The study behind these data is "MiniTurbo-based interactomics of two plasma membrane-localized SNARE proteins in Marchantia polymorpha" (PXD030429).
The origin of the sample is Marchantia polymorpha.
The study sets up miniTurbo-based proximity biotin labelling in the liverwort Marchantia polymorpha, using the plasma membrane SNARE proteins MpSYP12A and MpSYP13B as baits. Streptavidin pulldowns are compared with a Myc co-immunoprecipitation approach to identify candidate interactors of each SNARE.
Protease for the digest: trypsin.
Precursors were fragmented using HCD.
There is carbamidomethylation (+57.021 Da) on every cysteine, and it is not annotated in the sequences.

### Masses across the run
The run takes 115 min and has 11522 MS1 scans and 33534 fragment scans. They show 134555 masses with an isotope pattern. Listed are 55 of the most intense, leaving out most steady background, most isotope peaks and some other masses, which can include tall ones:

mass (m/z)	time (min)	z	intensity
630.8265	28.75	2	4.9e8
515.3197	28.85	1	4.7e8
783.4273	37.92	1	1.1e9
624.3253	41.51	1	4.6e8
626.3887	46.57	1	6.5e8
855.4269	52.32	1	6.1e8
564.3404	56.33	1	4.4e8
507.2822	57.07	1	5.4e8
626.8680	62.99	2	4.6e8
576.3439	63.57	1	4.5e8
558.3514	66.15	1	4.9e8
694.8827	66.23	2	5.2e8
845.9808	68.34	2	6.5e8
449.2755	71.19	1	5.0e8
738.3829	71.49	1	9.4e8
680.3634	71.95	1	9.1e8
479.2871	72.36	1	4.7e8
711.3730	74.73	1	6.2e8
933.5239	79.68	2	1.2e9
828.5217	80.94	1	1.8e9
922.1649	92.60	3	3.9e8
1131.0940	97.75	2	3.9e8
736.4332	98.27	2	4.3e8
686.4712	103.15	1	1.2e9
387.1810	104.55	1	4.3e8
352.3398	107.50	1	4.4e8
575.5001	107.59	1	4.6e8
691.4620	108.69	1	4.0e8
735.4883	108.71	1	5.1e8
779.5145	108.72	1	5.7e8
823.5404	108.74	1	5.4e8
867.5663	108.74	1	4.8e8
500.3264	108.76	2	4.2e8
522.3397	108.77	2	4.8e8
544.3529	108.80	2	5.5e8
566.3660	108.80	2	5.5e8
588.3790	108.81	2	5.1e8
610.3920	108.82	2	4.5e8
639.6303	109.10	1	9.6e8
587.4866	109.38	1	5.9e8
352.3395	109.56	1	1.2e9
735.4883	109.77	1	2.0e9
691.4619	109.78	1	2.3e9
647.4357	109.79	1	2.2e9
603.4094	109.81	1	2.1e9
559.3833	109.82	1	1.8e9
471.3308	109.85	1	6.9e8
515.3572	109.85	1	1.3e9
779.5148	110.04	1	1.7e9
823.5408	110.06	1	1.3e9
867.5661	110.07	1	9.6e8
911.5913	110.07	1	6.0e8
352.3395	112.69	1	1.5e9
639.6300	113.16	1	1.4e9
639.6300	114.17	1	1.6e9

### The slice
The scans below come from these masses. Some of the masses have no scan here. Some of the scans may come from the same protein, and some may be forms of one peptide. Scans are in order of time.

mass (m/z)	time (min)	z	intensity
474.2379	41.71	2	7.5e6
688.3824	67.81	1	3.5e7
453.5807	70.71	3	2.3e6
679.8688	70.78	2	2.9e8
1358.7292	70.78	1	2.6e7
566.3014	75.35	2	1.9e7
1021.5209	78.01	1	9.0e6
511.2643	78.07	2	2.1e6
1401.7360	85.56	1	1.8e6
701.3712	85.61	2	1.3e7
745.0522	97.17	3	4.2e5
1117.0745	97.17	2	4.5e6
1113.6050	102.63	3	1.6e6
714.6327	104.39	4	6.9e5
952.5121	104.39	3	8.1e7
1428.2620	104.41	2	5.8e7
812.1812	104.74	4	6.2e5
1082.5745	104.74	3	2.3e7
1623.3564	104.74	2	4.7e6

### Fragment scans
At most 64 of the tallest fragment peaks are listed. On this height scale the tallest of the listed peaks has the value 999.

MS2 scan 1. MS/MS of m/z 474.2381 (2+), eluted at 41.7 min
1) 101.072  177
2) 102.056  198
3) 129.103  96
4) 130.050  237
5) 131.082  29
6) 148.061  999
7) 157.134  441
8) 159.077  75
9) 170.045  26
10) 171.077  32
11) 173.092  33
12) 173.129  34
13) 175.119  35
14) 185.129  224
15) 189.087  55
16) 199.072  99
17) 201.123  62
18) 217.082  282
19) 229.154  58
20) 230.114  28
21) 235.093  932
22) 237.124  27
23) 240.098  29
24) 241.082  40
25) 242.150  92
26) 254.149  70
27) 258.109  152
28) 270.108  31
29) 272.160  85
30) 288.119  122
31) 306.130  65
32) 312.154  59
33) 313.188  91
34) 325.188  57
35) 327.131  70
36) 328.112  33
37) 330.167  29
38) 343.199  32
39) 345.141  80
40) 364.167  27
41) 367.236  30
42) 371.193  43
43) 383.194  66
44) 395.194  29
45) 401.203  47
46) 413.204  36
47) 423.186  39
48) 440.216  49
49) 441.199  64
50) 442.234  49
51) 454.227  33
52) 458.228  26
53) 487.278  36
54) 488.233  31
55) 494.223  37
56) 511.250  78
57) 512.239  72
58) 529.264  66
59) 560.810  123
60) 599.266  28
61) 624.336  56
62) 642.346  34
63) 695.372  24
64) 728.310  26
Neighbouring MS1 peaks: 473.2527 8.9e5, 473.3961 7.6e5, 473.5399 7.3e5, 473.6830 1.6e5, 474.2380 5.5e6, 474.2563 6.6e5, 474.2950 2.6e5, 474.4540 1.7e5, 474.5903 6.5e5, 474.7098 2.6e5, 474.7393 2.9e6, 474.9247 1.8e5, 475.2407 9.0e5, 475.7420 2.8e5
Candidate peptides:
  ALQESLASE, probability 0.99
From: F-ATPase gamma subunit (Mp_5g19870, A0AAF6BK76)
Annotation: 101.072 [imm Q], 102.056 [imm E], 130.050 [y1-H2O], 131.082 [int(AS-CO)], 148.061 [y1], 157.134 [a2], 159.077 [int(AS)], 173.129 [int(SL-CO)], 185.129 [b2], 201.123 [int(SL)], 217.082 [y2-H2O], 230.114 [int(QE-CO)], 235.093 [y2], 240.098 [int(QE-H2O)], 242.150 [int(LQ)], 254.149 [int(SLA-H2O)], 258.109 [int(QE)], 272.160 [int(SLA)], 288.119 [y3-H2O], 306.130 [y3], 312.154 [int(ESL-H2O)], 313.188 [b3], 327.131 [int(QES-H2O)], 330.167 [int(ESL)], 345.141 [int(QES)], 371.193 [int(LQE)], 401.203 [y4-H2O], 442.234 [b4], 458.228 [int(LQES)], 488.233 [y5-H2O], 511.250 [b5-H2O], 512.239 [b5-NH3], 529.264 [b5], 624.336 [b6-H2O], 642.346 [b6], 695.372 [b7-H2O]

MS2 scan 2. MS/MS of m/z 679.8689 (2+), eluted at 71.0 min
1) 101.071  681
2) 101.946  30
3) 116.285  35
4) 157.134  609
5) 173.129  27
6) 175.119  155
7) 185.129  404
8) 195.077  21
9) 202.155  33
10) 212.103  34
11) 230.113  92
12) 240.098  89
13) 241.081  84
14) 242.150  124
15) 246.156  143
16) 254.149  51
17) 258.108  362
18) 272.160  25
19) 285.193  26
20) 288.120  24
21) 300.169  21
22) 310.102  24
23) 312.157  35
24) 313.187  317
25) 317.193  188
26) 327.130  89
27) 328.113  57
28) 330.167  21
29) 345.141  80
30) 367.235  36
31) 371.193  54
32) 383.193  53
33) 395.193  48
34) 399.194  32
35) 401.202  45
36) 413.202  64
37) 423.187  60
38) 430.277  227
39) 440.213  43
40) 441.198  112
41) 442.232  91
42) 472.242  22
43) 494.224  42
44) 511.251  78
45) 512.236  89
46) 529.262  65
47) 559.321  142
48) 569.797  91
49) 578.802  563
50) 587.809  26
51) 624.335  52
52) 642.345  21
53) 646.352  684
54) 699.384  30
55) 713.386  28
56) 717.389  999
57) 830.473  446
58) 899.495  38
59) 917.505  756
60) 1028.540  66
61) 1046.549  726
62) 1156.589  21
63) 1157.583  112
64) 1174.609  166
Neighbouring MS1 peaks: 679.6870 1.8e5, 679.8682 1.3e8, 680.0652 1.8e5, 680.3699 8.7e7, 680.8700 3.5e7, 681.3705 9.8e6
Relative to scan 1, this peptide measures about 411.26 Da heavier. Recurring here: scan 1's b2, b3, b4, b5 and b6. Moved by the same mass: that scan's y1 to 559.321 (y5 here), y2 to 646.352 (y6 here), y3 to 717.389 (y7 here).
Candidate peptides:
  ALQESLASELAAR, probability 0.99
From: F-ATPase gamma subunit (Mp_5g19870, A0AAF6BK76)
Annotation: 101.071 [imm Q], 157.134 [a2], 175.119 [y1], 185.129 [b2], 230.113 [int(QE-CO)], 240.098 [int(QE-H2O)], 242.150 [int(LQ)], 246.156 [y2], 254.149 [int(SLA-H2O)], 258.108 [int(QE)], 272.160 [int(SLA)], 285.193 [a3], 288.120 [int(ASE)], 300.169 [y3-NH3], 312.157 [int(ESL-H2O)], 313.187 [b3], 317.193 [y3], 327.130 [int(QES-H2O)], 330.167 [int(ESL)], 345.141 [int(QES)], 371.193 [int(LQE)], 401.202 [int(ESLA)], 430.277 [y4], 442.232 [b4], 511.251 [b5-H2O], 512.236 [b5-NH3], 529.262 [b5], 559.321 [y5], 578.802 [y11-H2O++], 587.809 [y11++], 624.335 [b6-H2O], 642.345 [b6], 646.352 [y6], 699.384 [y7-H2O], 713.386 [b7], 717.389 [y7], 830.473 [y8], 899.495 [y9-H2O], 917.505 [y9], 1028.540 [y10-H2O], 1046.549 [y10], 1156.589 [y11-H2O], 1157.583 [y11-NH3], 1174.609 [y11]

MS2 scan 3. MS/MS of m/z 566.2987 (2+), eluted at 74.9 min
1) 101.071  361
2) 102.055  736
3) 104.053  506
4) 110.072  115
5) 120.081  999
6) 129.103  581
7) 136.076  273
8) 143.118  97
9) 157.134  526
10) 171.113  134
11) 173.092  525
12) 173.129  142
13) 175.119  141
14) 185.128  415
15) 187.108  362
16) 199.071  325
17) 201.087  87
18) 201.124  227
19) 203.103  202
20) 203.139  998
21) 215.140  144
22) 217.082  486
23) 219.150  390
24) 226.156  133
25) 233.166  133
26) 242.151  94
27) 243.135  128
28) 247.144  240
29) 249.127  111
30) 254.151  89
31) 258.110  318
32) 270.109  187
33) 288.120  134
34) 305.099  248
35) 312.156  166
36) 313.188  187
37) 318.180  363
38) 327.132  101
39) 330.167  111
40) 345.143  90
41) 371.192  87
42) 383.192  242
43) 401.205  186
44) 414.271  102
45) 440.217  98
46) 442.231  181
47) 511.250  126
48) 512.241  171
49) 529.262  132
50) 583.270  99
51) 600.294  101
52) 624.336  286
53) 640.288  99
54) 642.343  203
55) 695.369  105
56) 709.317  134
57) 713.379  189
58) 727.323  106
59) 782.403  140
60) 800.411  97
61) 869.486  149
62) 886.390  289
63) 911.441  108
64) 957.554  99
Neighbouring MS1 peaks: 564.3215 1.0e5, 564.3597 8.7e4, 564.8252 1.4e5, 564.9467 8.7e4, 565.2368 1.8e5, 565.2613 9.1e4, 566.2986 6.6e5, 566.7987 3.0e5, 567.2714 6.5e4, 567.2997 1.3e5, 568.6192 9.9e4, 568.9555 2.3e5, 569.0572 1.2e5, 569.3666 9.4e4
Compared with scan 1, this peptide measures about 184.12 Da heavier. The peaks in common include scan 1's b2, b3, b4, b5 and b6.
Candidate peptides:
  ALQESLASELA, probability 0.99
From: F-ATPase gamma subunit (Mp_5g19870, A0AAF6BK76)
Annotation: 101.071 [imm Q], 102.055 [imm E], 157.134 [a2], 185.128 [b2], 203.139 [y2], 270.109 [int(ASE-H2O)], 288.120 [int(ASE)], 312.156 [int(ESL-H2O)], 313.188 [b3], 327.132 [int(QES-H2O)], 330.167 [int(ESL)], 345.143 [int(QES)], 371.192 [int(LQE)], 401.205 [y4-H2O], 442.231 [b4], 511.250 [b5-H2O], 512.241 [b5-NH3], 529.262 [b5], 624.336 [b6-H2O], 642.343 [b6], 695.369 [b7-H2O], 713.379 [b7], 782.403 [b8-H2O], 800.411 [b8], 911.441 [b9-H2O]

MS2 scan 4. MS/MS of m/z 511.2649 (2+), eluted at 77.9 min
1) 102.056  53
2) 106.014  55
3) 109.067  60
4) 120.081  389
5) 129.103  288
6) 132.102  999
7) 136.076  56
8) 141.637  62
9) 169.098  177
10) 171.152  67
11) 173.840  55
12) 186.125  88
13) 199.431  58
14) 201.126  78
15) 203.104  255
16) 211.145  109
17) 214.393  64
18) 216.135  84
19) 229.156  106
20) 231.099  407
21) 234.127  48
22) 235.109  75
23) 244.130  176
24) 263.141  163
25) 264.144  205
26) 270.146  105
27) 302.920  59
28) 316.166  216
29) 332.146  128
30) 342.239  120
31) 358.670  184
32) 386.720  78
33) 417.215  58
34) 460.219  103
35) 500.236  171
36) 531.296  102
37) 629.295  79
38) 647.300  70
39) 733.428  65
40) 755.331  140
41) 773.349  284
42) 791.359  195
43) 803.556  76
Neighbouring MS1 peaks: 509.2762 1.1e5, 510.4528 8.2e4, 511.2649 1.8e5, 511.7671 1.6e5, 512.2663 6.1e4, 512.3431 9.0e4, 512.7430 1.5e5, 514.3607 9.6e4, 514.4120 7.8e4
Candidate peptides:
  TETPAFSGVL, probability 0.99
From: F-ATPase gamma subunit (Mp_5g19870, A0AAF6BK76)
Annotation: 102.056 [imm E], 120.081 [imm F], 132.102 [y1], 169.098 [int(PA)], 203.104 [a2], 231.099 [b2], 235.109 [int(FS)], 244.130 [int(SGV)], 270.146 [int(TPA)], 316.166 [int(PAF)], 332.146 [b3], 417.215 [int(TPAF)], 460.219 [int(PAFSG)], 500.236 [b5], 629.295 [b6-H2O], 647.300 [b6], 773.349 [b8-H2O], 791.359 [b8]

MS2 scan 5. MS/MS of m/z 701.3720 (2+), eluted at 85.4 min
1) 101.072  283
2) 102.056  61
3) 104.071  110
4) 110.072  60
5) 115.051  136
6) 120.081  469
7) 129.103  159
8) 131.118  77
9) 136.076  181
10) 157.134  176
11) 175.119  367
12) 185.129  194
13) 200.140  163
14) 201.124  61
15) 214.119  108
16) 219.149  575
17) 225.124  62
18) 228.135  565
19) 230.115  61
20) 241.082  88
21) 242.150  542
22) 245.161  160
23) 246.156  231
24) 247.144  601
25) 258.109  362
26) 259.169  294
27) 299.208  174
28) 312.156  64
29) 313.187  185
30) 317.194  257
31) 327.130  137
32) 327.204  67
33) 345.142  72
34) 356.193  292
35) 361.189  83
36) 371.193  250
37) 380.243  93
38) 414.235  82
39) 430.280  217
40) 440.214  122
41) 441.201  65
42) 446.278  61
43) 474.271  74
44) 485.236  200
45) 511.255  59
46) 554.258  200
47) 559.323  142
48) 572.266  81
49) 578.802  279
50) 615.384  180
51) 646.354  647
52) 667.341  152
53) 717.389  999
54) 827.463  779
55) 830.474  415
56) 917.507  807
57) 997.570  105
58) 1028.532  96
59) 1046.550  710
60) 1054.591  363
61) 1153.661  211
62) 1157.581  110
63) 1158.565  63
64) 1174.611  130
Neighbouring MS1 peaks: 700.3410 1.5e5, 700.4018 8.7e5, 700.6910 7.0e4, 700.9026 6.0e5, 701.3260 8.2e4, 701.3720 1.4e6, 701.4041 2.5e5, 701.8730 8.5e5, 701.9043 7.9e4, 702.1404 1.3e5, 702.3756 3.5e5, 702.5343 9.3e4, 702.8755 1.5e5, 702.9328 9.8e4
Against scan 2, this peptide measures about 43.01 Da heavier. Recurring here: scan 2's y4, y5, y6, y7, y8, y9, y10 and y11. Moved by the same mass: that scan's b2 to 228.135, b3 to 356.193, b4 to 485.236, b5 to 572.266.
Candidate peptides:
  [Carbamyl]-ALQESLASELAAR, probability 0.85
From: F-ATPase gamma subunit (Mp_5g19870, A0AAF6BK76)
Annotation: 101.072 [imm Q], 102.056 [imm E], 115.051 [b1], 157.134 [int(LA-CO)], 175.119 [y1], 185.129 [int(LA)], 200.140 [a2], 201.124 [int(SL)], 228.135 [b2], 230.115 [int(QE-CO)], 242.150 [int(LQ)], 246.156 [y2], 258.109 [int(QE)], 317.194 [y3], 327.130 [int(QES-H2O)], 345.142 [int(QES)], 356.193 [b3], 371.193 [int(LQE)], 430.280 [y4], 485.236 [b4], 554.258 [b5-H2O], 559.323 [y5], 572.266 [b5], 578.802 [y11-H2O++], 646.354 [y6], 667.341 [b6-H2O], 717.389 [y7], 830.474 [y8], 917.507 [y9], 1028.532 [y10-H2O], 1046.550 [y10], 1157.581 [y11-NH3], 1174.611 [y11]

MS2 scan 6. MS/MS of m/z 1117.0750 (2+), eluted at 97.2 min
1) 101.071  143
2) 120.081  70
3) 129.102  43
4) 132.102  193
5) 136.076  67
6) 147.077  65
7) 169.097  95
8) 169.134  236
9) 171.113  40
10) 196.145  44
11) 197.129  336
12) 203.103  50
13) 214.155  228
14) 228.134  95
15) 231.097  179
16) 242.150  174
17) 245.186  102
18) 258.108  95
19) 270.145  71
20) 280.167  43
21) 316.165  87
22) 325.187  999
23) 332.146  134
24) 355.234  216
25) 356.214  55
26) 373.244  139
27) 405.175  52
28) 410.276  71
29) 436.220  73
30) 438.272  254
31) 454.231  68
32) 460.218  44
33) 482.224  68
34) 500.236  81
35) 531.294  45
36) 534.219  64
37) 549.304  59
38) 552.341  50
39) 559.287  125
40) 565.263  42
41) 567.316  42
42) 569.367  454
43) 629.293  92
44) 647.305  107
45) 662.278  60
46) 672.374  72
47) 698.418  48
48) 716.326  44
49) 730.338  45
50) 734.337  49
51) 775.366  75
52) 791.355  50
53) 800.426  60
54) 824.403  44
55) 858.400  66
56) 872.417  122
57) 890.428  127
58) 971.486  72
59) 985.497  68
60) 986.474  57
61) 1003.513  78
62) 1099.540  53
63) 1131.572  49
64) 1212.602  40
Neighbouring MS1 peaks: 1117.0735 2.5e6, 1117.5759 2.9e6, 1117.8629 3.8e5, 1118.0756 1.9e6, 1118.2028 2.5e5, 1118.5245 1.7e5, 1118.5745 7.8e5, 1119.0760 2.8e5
Relative to scan 4, this peptide measures about 1211.62 Da heavier. The peaks in common include scan 4's b2, b3, b5, b6, b8 and y1.
Candidate peptides:
  TETPAFSGVLQFEQEPVQIL, probability 0.99
From: F-ATPase gamma subunit (Mp_5g19870, A0AAF6BK76)
Annotation: 101.071 [imm Q], 120.081 [imm F], 132.102 [y1], 203.103 [a2], 231.097 [b2], 245.186 [y2], 270.145 [int(TPA)], 316.165 [int(PAF)], 325.187 [int(PVQ)], 332.146 [b3], 355.234 [y3-H2O], 373.244 [y3], 405.175 [int(QFE)], 438.272 [int(PVQI)], 454.231 [int(QEPV)], 460.218 [int(PAFSG)], 482.224 [b5-H2O], 500.236 [b5], 534.219 [int(FEQE)], 552.341 [y5-NH3], 559.287 [int(PAFSGV)], 569.367 [y5], 629.293 [b6-H2O], 647.305 [b6], 716.326 [b7-H2O], 734.337 [b7], 791.355 [b8], 872.417 [b9-H2O], 890.428 [b9], 985.497 [b10-H2O], 1003.513 [b10], 1131.572 [b11]

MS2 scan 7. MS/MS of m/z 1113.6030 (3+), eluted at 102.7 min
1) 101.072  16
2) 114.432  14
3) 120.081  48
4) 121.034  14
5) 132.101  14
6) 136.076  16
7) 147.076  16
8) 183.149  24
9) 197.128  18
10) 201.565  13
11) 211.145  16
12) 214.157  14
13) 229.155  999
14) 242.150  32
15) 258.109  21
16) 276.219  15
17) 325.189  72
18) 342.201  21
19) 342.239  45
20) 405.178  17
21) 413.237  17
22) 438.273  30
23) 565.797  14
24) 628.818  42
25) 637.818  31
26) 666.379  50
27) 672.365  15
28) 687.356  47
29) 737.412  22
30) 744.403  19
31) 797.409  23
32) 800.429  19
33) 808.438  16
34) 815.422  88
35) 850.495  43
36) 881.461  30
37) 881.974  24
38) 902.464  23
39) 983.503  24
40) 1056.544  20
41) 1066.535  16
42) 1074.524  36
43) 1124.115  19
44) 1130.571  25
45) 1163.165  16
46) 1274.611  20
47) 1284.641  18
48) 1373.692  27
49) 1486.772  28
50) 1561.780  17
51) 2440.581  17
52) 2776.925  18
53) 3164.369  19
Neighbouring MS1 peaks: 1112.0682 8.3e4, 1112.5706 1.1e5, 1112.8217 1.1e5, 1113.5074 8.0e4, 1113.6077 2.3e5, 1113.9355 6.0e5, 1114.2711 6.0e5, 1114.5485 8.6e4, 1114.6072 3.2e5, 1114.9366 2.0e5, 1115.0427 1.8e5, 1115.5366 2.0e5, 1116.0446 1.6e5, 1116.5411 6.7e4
Candidate peptides:
  EVVRTETPAFSGVLQFEQEPVQILDALLPL, probability 0.90
From: F-ATPase gamma subunit (Mp_5g19870, A0AAF6BK76)
Annotation: 101.072 [imm Q], 120.081 [imm F], 132.101 [y1], 197.128 [int(PV)], 211.145 [y2-H2O], 229.155 [y2], 242.150 [int(LQ)], 258.109 [int(EQ)], 342.201 [int(ILD)], 342.239 [y3], 405.178 [int(QFE)], 413.237 [int(ILDA)], 565.797 [b10++], 628.818 [b12-H2O++], 637.818 [b12++], 666.379 [int(PVQILD)], 687.356 [b13++], 797.409 [b7-H2O], 815.422 [b7], 881.461 [b16++], 983.503 [b9], 1074.524 [b19++], 1130.571 [b10], 1284.641 [b23-NH3++], 1373.692 [b13], 1486.772 [b14]

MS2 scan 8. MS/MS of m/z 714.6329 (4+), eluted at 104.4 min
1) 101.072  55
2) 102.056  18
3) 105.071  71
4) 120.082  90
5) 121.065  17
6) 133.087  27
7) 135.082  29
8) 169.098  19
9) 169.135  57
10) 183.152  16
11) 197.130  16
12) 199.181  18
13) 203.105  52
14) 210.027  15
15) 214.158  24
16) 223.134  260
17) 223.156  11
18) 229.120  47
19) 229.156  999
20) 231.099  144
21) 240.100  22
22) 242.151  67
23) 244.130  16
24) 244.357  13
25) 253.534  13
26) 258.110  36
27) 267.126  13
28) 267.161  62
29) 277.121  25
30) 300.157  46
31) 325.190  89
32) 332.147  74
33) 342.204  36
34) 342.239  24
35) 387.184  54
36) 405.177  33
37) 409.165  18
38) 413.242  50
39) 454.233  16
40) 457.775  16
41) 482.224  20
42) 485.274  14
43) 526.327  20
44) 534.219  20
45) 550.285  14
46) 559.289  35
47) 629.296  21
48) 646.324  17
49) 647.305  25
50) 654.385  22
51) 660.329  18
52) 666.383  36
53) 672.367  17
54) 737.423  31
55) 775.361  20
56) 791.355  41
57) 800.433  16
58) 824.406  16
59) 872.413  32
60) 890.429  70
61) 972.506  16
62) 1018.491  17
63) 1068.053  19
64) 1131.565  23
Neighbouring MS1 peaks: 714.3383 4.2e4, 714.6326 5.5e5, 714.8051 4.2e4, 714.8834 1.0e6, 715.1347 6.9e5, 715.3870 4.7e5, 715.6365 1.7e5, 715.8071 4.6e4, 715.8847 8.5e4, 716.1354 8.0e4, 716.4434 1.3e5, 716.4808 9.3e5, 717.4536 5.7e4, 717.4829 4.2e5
Compared with scan 7, the neutral mass is about 483.28 Da lighter. Recurring here: scan 7's y2 and y3. Moved by the same mass: scan 7's b7 to 332.147 (b3 here).
Candidate peptides:
  TETPAFSGVLQFEQEPVQILDALLPL, probability 0.90
From: F-ATPase gamma subunit (Mp_5g19870, A0AAF6BK76)
Annotation: 101.072 [imm Q], 102.056 [imm E], 120.082 [imm F], 169.098 [int(PA)], 169.135 [int(PV-CO)], 197.130 [int(PV)], 203.105 [a2], 214.158 [int(LQ-CO)], 229.120 [int(LD)], 229.156 [y2], 231.099 [b2], 240.100 [int(EQ-H2O)], 242.151 [int(LQ)], 244.130 [int(SGV)], 258.110 [int(EQ)], 277.121 [int(FE)], 300.157 [int(LDA)], 325.190 [int(PVQ)], 332.147 [b3], 342.204 [int(ILD)], 342.239 [y3], 405.177 [int(QFE)], 413.242 [int(ILDA)], 454.233 [int(QEPV)], 482.224 [b5-H2O], 534.219 [int(FEQE)], 559.289 [int(PAFSGV)], 629.296 [b6-H2O], 647.305 [b6], 666.383 [int(PVQILD)], 791.355 [b8], 872.413 [b9-H2O], 890.429 [b9], 1131.565 [b11]

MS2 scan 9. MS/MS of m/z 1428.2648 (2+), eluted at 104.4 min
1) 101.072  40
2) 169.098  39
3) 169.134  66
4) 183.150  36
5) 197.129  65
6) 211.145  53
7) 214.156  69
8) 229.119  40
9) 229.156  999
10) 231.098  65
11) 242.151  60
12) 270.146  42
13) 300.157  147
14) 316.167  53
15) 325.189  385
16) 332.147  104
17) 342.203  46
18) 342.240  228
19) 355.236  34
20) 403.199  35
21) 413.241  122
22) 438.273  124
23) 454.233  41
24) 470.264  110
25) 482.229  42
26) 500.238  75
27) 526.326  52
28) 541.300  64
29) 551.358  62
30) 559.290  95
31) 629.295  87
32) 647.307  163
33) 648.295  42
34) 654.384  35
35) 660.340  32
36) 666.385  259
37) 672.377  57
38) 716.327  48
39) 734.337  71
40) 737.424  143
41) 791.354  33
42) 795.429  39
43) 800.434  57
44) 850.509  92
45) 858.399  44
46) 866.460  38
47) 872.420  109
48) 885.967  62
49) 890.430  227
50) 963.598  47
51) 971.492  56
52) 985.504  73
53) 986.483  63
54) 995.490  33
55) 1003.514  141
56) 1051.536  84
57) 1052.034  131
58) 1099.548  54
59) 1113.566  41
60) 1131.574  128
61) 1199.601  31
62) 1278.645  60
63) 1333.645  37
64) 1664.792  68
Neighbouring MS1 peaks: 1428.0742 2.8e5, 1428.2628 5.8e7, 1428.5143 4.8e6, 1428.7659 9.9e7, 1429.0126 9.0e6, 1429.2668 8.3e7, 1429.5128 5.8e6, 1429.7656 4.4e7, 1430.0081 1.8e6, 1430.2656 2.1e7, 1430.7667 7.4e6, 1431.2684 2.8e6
Same neutral mass as scan 8, at another charge and at about the same time. Shared peaks include scan 8's b2, b3, b6, b8, b9, b11, y2 and y3.
Candidate peptides:
  TETPAFSGVLQFEQEPVQILDALLPL, probability 0.99
From: F-ATPase gamma subunit (Mp_5g19870, A0AAF6BK76)
Annotation: 101.072 [imm Q], 169.098 [int(PA)], 169.134 [int(PV-CO)], 197.129 [int(PV)], 211.145 [y2-H2O], 214.156 [int(LQ-CO)], 229.119 [int(LD)], 229.156 [y2], 231.098 [b2], 242.151 [int(LQ)], 270.146 [int(TPA)], 300.157 [int(LDA)], 316.167 [int(PAF)], 325.189 [int(PVQ)], 332.147 [b3], 342.203 [int(ILD)], 342.240 [y3], 355.236 [int(QIL)], 403.199 [int(PAFS)], 413.241 [int(ILDA)], 438.273 [int(PVQI)], 454.233 [int(QEPV)], 470.264 [int(QILD)], 482.229 [b5-H2O], 500.238 [b5], 551.358 [int(PVQIL)], 559.290 [int(PAFSGV)], 629.295 [b6-H2O], 647.307 [b6], 666.385 [int(PVQILD)], 716.327 [b7-H2O], 734.337 [b7], 791.354 [b8], 872.420 [b9-H2O], 890.430 [b9], 985.504 [b10-H2O], 1003.514 [b10], 1113.566 [b11-H2O], 1131.574 [b11], 1278.645 [b12], 1664.792 [b15]

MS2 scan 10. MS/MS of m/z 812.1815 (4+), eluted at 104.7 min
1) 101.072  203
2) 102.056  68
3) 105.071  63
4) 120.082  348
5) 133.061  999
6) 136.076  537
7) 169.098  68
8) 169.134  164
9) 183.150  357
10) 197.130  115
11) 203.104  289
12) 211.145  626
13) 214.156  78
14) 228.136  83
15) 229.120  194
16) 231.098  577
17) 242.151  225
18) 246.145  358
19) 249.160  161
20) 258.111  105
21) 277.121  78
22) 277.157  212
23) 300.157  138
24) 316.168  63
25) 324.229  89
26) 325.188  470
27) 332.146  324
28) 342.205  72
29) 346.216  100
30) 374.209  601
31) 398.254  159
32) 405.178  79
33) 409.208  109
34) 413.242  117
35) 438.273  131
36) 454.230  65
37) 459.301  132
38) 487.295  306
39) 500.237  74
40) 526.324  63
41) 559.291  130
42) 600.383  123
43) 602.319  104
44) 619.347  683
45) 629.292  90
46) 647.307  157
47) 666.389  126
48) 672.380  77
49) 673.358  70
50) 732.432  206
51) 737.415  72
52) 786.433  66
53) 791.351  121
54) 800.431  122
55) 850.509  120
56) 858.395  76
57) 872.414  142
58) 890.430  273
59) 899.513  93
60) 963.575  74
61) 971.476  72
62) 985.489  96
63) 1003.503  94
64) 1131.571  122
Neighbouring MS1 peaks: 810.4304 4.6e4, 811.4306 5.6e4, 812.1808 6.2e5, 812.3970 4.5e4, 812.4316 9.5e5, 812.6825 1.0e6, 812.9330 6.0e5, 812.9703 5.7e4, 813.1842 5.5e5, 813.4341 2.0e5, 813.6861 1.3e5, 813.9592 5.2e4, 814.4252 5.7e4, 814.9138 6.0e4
Relative to scan 9, the neutral mass is about 390.18 Da heavier. Recurring here: scan 9's b2, b3, b5, b6, b9 and b11. Shifted by that mass: that scan's y2 to 619.347 (y5 here), y3 to 732.432 (y6 here).
Candidate peptides:
  TETPAFSGVLQFEQEPVQILDALLPLYLN, probability 0.90
From: F-ATPase gamma subunit (Mp_5g19870, A0AAF6BK76)
Annotation: 101.072 [imm Q], 102.056 [imm E], 120.082 [imm F], 133.061 [y1], 136.076 [imm Y], 169.098 [int(PA)], 169.134 [int(PV-CO)], 183.150 [int(LP-CO)], 197.130 [int(PV)], 203.104 [a2], 211.145 [int(LP)], 214.156 [int(LQ-CO)], 228.136 [y2-H2O], 229.120 [y2-NH3], 231.098 [b2], 242.151 [int(LQ)], 246.145 [y2], 249.160 [int(LY-CO)], 258.111 [int(EQ)], 277.121 [int(FE)], 277.157 [int(LY)], 300.157 [int(LDA)], 316.168 [int(PAF)], 324.229 [int(LLP)], 325.188 [int(PVQ)], 332.146 [b3], 342.205 [int(ILD)], 374.209 [int(PLY)], 405.178 [int(QFE)], 409.208 [y3], 413.242 [int(ILDA)], 438.273 [int(PVQI)], 454.230 [int(QEPV)], 487.295 [int(LPLY)], 500.237 [b5], 559.291 [int(PAFSGV)], 602.319 [y5-NH3], 619.347 [y5], 629.292 [b6-H2O], 647.307 [b6], 732.432 [y6], 872.414 [b9-H2O], 890.430 [b9], 1131.571 [b11]

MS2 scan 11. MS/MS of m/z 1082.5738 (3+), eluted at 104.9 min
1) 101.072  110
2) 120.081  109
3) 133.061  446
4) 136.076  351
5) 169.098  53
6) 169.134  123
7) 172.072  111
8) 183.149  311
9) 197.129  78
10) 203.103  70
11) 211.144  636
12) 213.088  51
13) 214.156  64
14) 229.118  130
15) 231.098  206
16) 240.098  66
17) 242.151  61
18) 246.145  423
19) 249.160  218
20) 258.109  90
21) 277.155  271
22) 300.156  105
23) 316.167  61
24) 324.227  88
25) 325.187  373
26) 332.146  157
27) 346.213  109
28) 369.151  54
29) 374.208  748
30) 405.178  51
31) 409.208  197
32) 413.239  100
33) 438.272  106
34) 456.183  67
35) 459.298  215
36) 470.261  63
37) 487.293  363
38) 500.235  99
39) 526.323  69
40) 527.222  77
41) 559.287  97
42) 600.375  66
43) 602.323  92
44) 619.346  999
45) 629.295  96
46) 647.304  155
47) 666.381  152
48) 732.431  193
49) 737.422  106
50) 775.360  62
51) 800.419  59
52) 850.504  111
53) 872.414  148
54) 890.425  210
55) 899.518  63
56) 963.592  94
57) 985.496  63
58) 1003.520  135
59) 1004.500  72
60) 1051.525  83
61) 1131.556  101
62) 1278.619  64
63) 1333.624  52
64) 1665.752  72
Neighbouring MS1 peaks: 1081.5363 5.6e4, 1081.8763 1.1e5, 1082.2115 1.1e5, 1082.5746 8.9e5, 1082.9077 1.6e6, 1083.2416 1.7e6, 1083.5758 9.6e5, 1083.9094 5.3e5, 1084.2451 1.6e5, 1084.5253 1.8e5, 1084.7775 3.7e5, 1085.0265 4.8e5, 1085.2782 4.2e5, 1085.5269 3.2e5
The same neutral mass as scan 10, at another charge and at about the same time. Shared peaks include scan 10's b5, b6, b9, y1, y2, y3, y5 and y6.
Candidate peptides:
  TETPAFSGVLQFEQEPVQILDALLPLYLN, probability 0.90
From: F-ATPase gamma subunit (Mp_5g19870, A0AAF6BK76)
Annotation: 101.072 [imm Q], 120.081 [imm F], 133.061 [y1], 136.076 [imm Y], 169.098 [int(PA)], 169.134 [int(PV-CO)], 183.149 [int(LP-CO)], 197.129 [int(PV)], 203.103 [a2], 211.144 [int(LP)], 213.088 [b2-H2O], 214.156 [int(LQ-CO)], 229.118 [y2-NH3], 231.098 [b2], 240.098 [int(EQ-H2O)], 242.151 [int(LQ)], 246.145 [y2], 249.160 [int(LY-CO)], 258.109 [int(EQ)], 277.155 [int(LY)], 300.156 [int(LDA)], 316.167 [int(PAF)], 324.227 [int(LLP)], 325.187 [int(PVQ)], 332.146 [b3], 374.208 [int(PLY)], 405.178 [int(QFE)], 409.208 [y3], 413.239 [int(ILDA)], 438.272 [int(PVQI)], 470.261 [int(QILD)], 487.293 [int(LPLY)], 500.235 [b5], 559.287 [int(PAFSGV)], 602.323 [y5-NH3], 619.346 [y5], 629.295 [b6-H2O], 647.304 [b6], 666.381 [int(PVQILD)], 732.431 [y6], 872.414 [b9-H2O], 890.425 [b9], 899.518 [y8-NH3], 985.496 [b10-H2O], 1003.520 [b10]

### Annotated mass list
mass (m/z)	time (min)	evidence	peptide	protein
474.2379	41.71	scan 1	ALQESLASE	F-ATPase gamma subunit (A0AAF6BK76)
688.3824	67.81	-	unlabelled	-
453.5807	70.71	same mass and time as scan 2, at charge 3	ALQESLASELAAR	F-ATPase gamma subunit (A0AAF6BK76)
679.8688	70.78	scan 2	ALQESLASELAAR	F-ATPase gamma subunit (A0AAF6BK76)
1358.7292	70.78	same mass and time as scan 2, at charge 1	ALQESLASELAAR	F-ATPase gamma subunit (A0AAF6BK76)
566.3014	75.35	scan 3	ALQESLASELA	F-ATPase gamma subunit (A0AAF6BK76)
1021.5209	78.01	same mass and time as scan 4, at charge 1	TETPAFSGVL	F-ATPase gamma subunit (A0AAF6BK76)
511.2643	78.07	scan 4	TETPAFSGVL	F-ATPase gamma subunit (A0AAF6BK76)
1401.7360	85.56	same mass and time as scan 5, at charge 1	[Carbamyl]-ALQESLASELAAR	F-ATPase gamma subunit (A0AAF6BK76)
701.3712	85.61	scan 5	[Carbamyl]-ALQESLASELAAR	F-ATPase gamma subunit (A0AAF6BK76)
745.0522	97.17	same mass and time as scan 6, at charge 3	TETPAFSGVLQFEQEPVQIL	F-ATPase gamma subunit (A0AAF6BK76)
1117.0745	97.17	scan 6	TETPAFSGVLQFEQEPVQIL	F-ATPase gamma subunit (A0AAF6BK76)
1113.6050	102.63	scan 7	EVVRTETPAFSGVLQFEQEPVQILDALLPL	F-ATPase gamma subunit (A0AAF6BK76)
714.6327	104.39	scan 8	TETPAFSGVLQFEQEPVQILDALLPL	F-ATPase gamma subunit (A0AAF6BK76)
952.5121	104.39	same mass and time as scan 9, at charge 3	TETPAFSGVLQFEQEPVQILDALLPL	F-ATPase gamma subunit (A0AAF6BK76)
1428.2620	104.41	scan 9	TETPAFSGVLQFEQEPVQILDALLPL	F-ATPase gamma subunit (A0AAF6BK76)
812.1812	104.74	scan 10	TETPAFSGVLQFEQEPVQILDALLPLYLN	F-ATPase gamma subunit (A0AAF6BK76)
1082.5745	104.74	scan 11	TETPAFSGVLQFEQEPVQILDALLPLYLN	F-ATPase gamma subunit (A0AAF6BK76)
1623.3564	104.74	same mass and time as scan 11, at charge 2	TETPAFSGVLQFEQEPVQILDALLPLYLN	F-ATPase gamma subunit (A0AAF6BK76)

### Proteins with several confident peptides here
- Scans 1, 2, 3, 4, 5, 6, 7, 8, 9, 10 and 11: 8 peptides of F-ATPase gamma subunit (Mp_5g19870, A0AAF6BK76). These scans cover residues 289-321 and 327-339 of its 384 residues.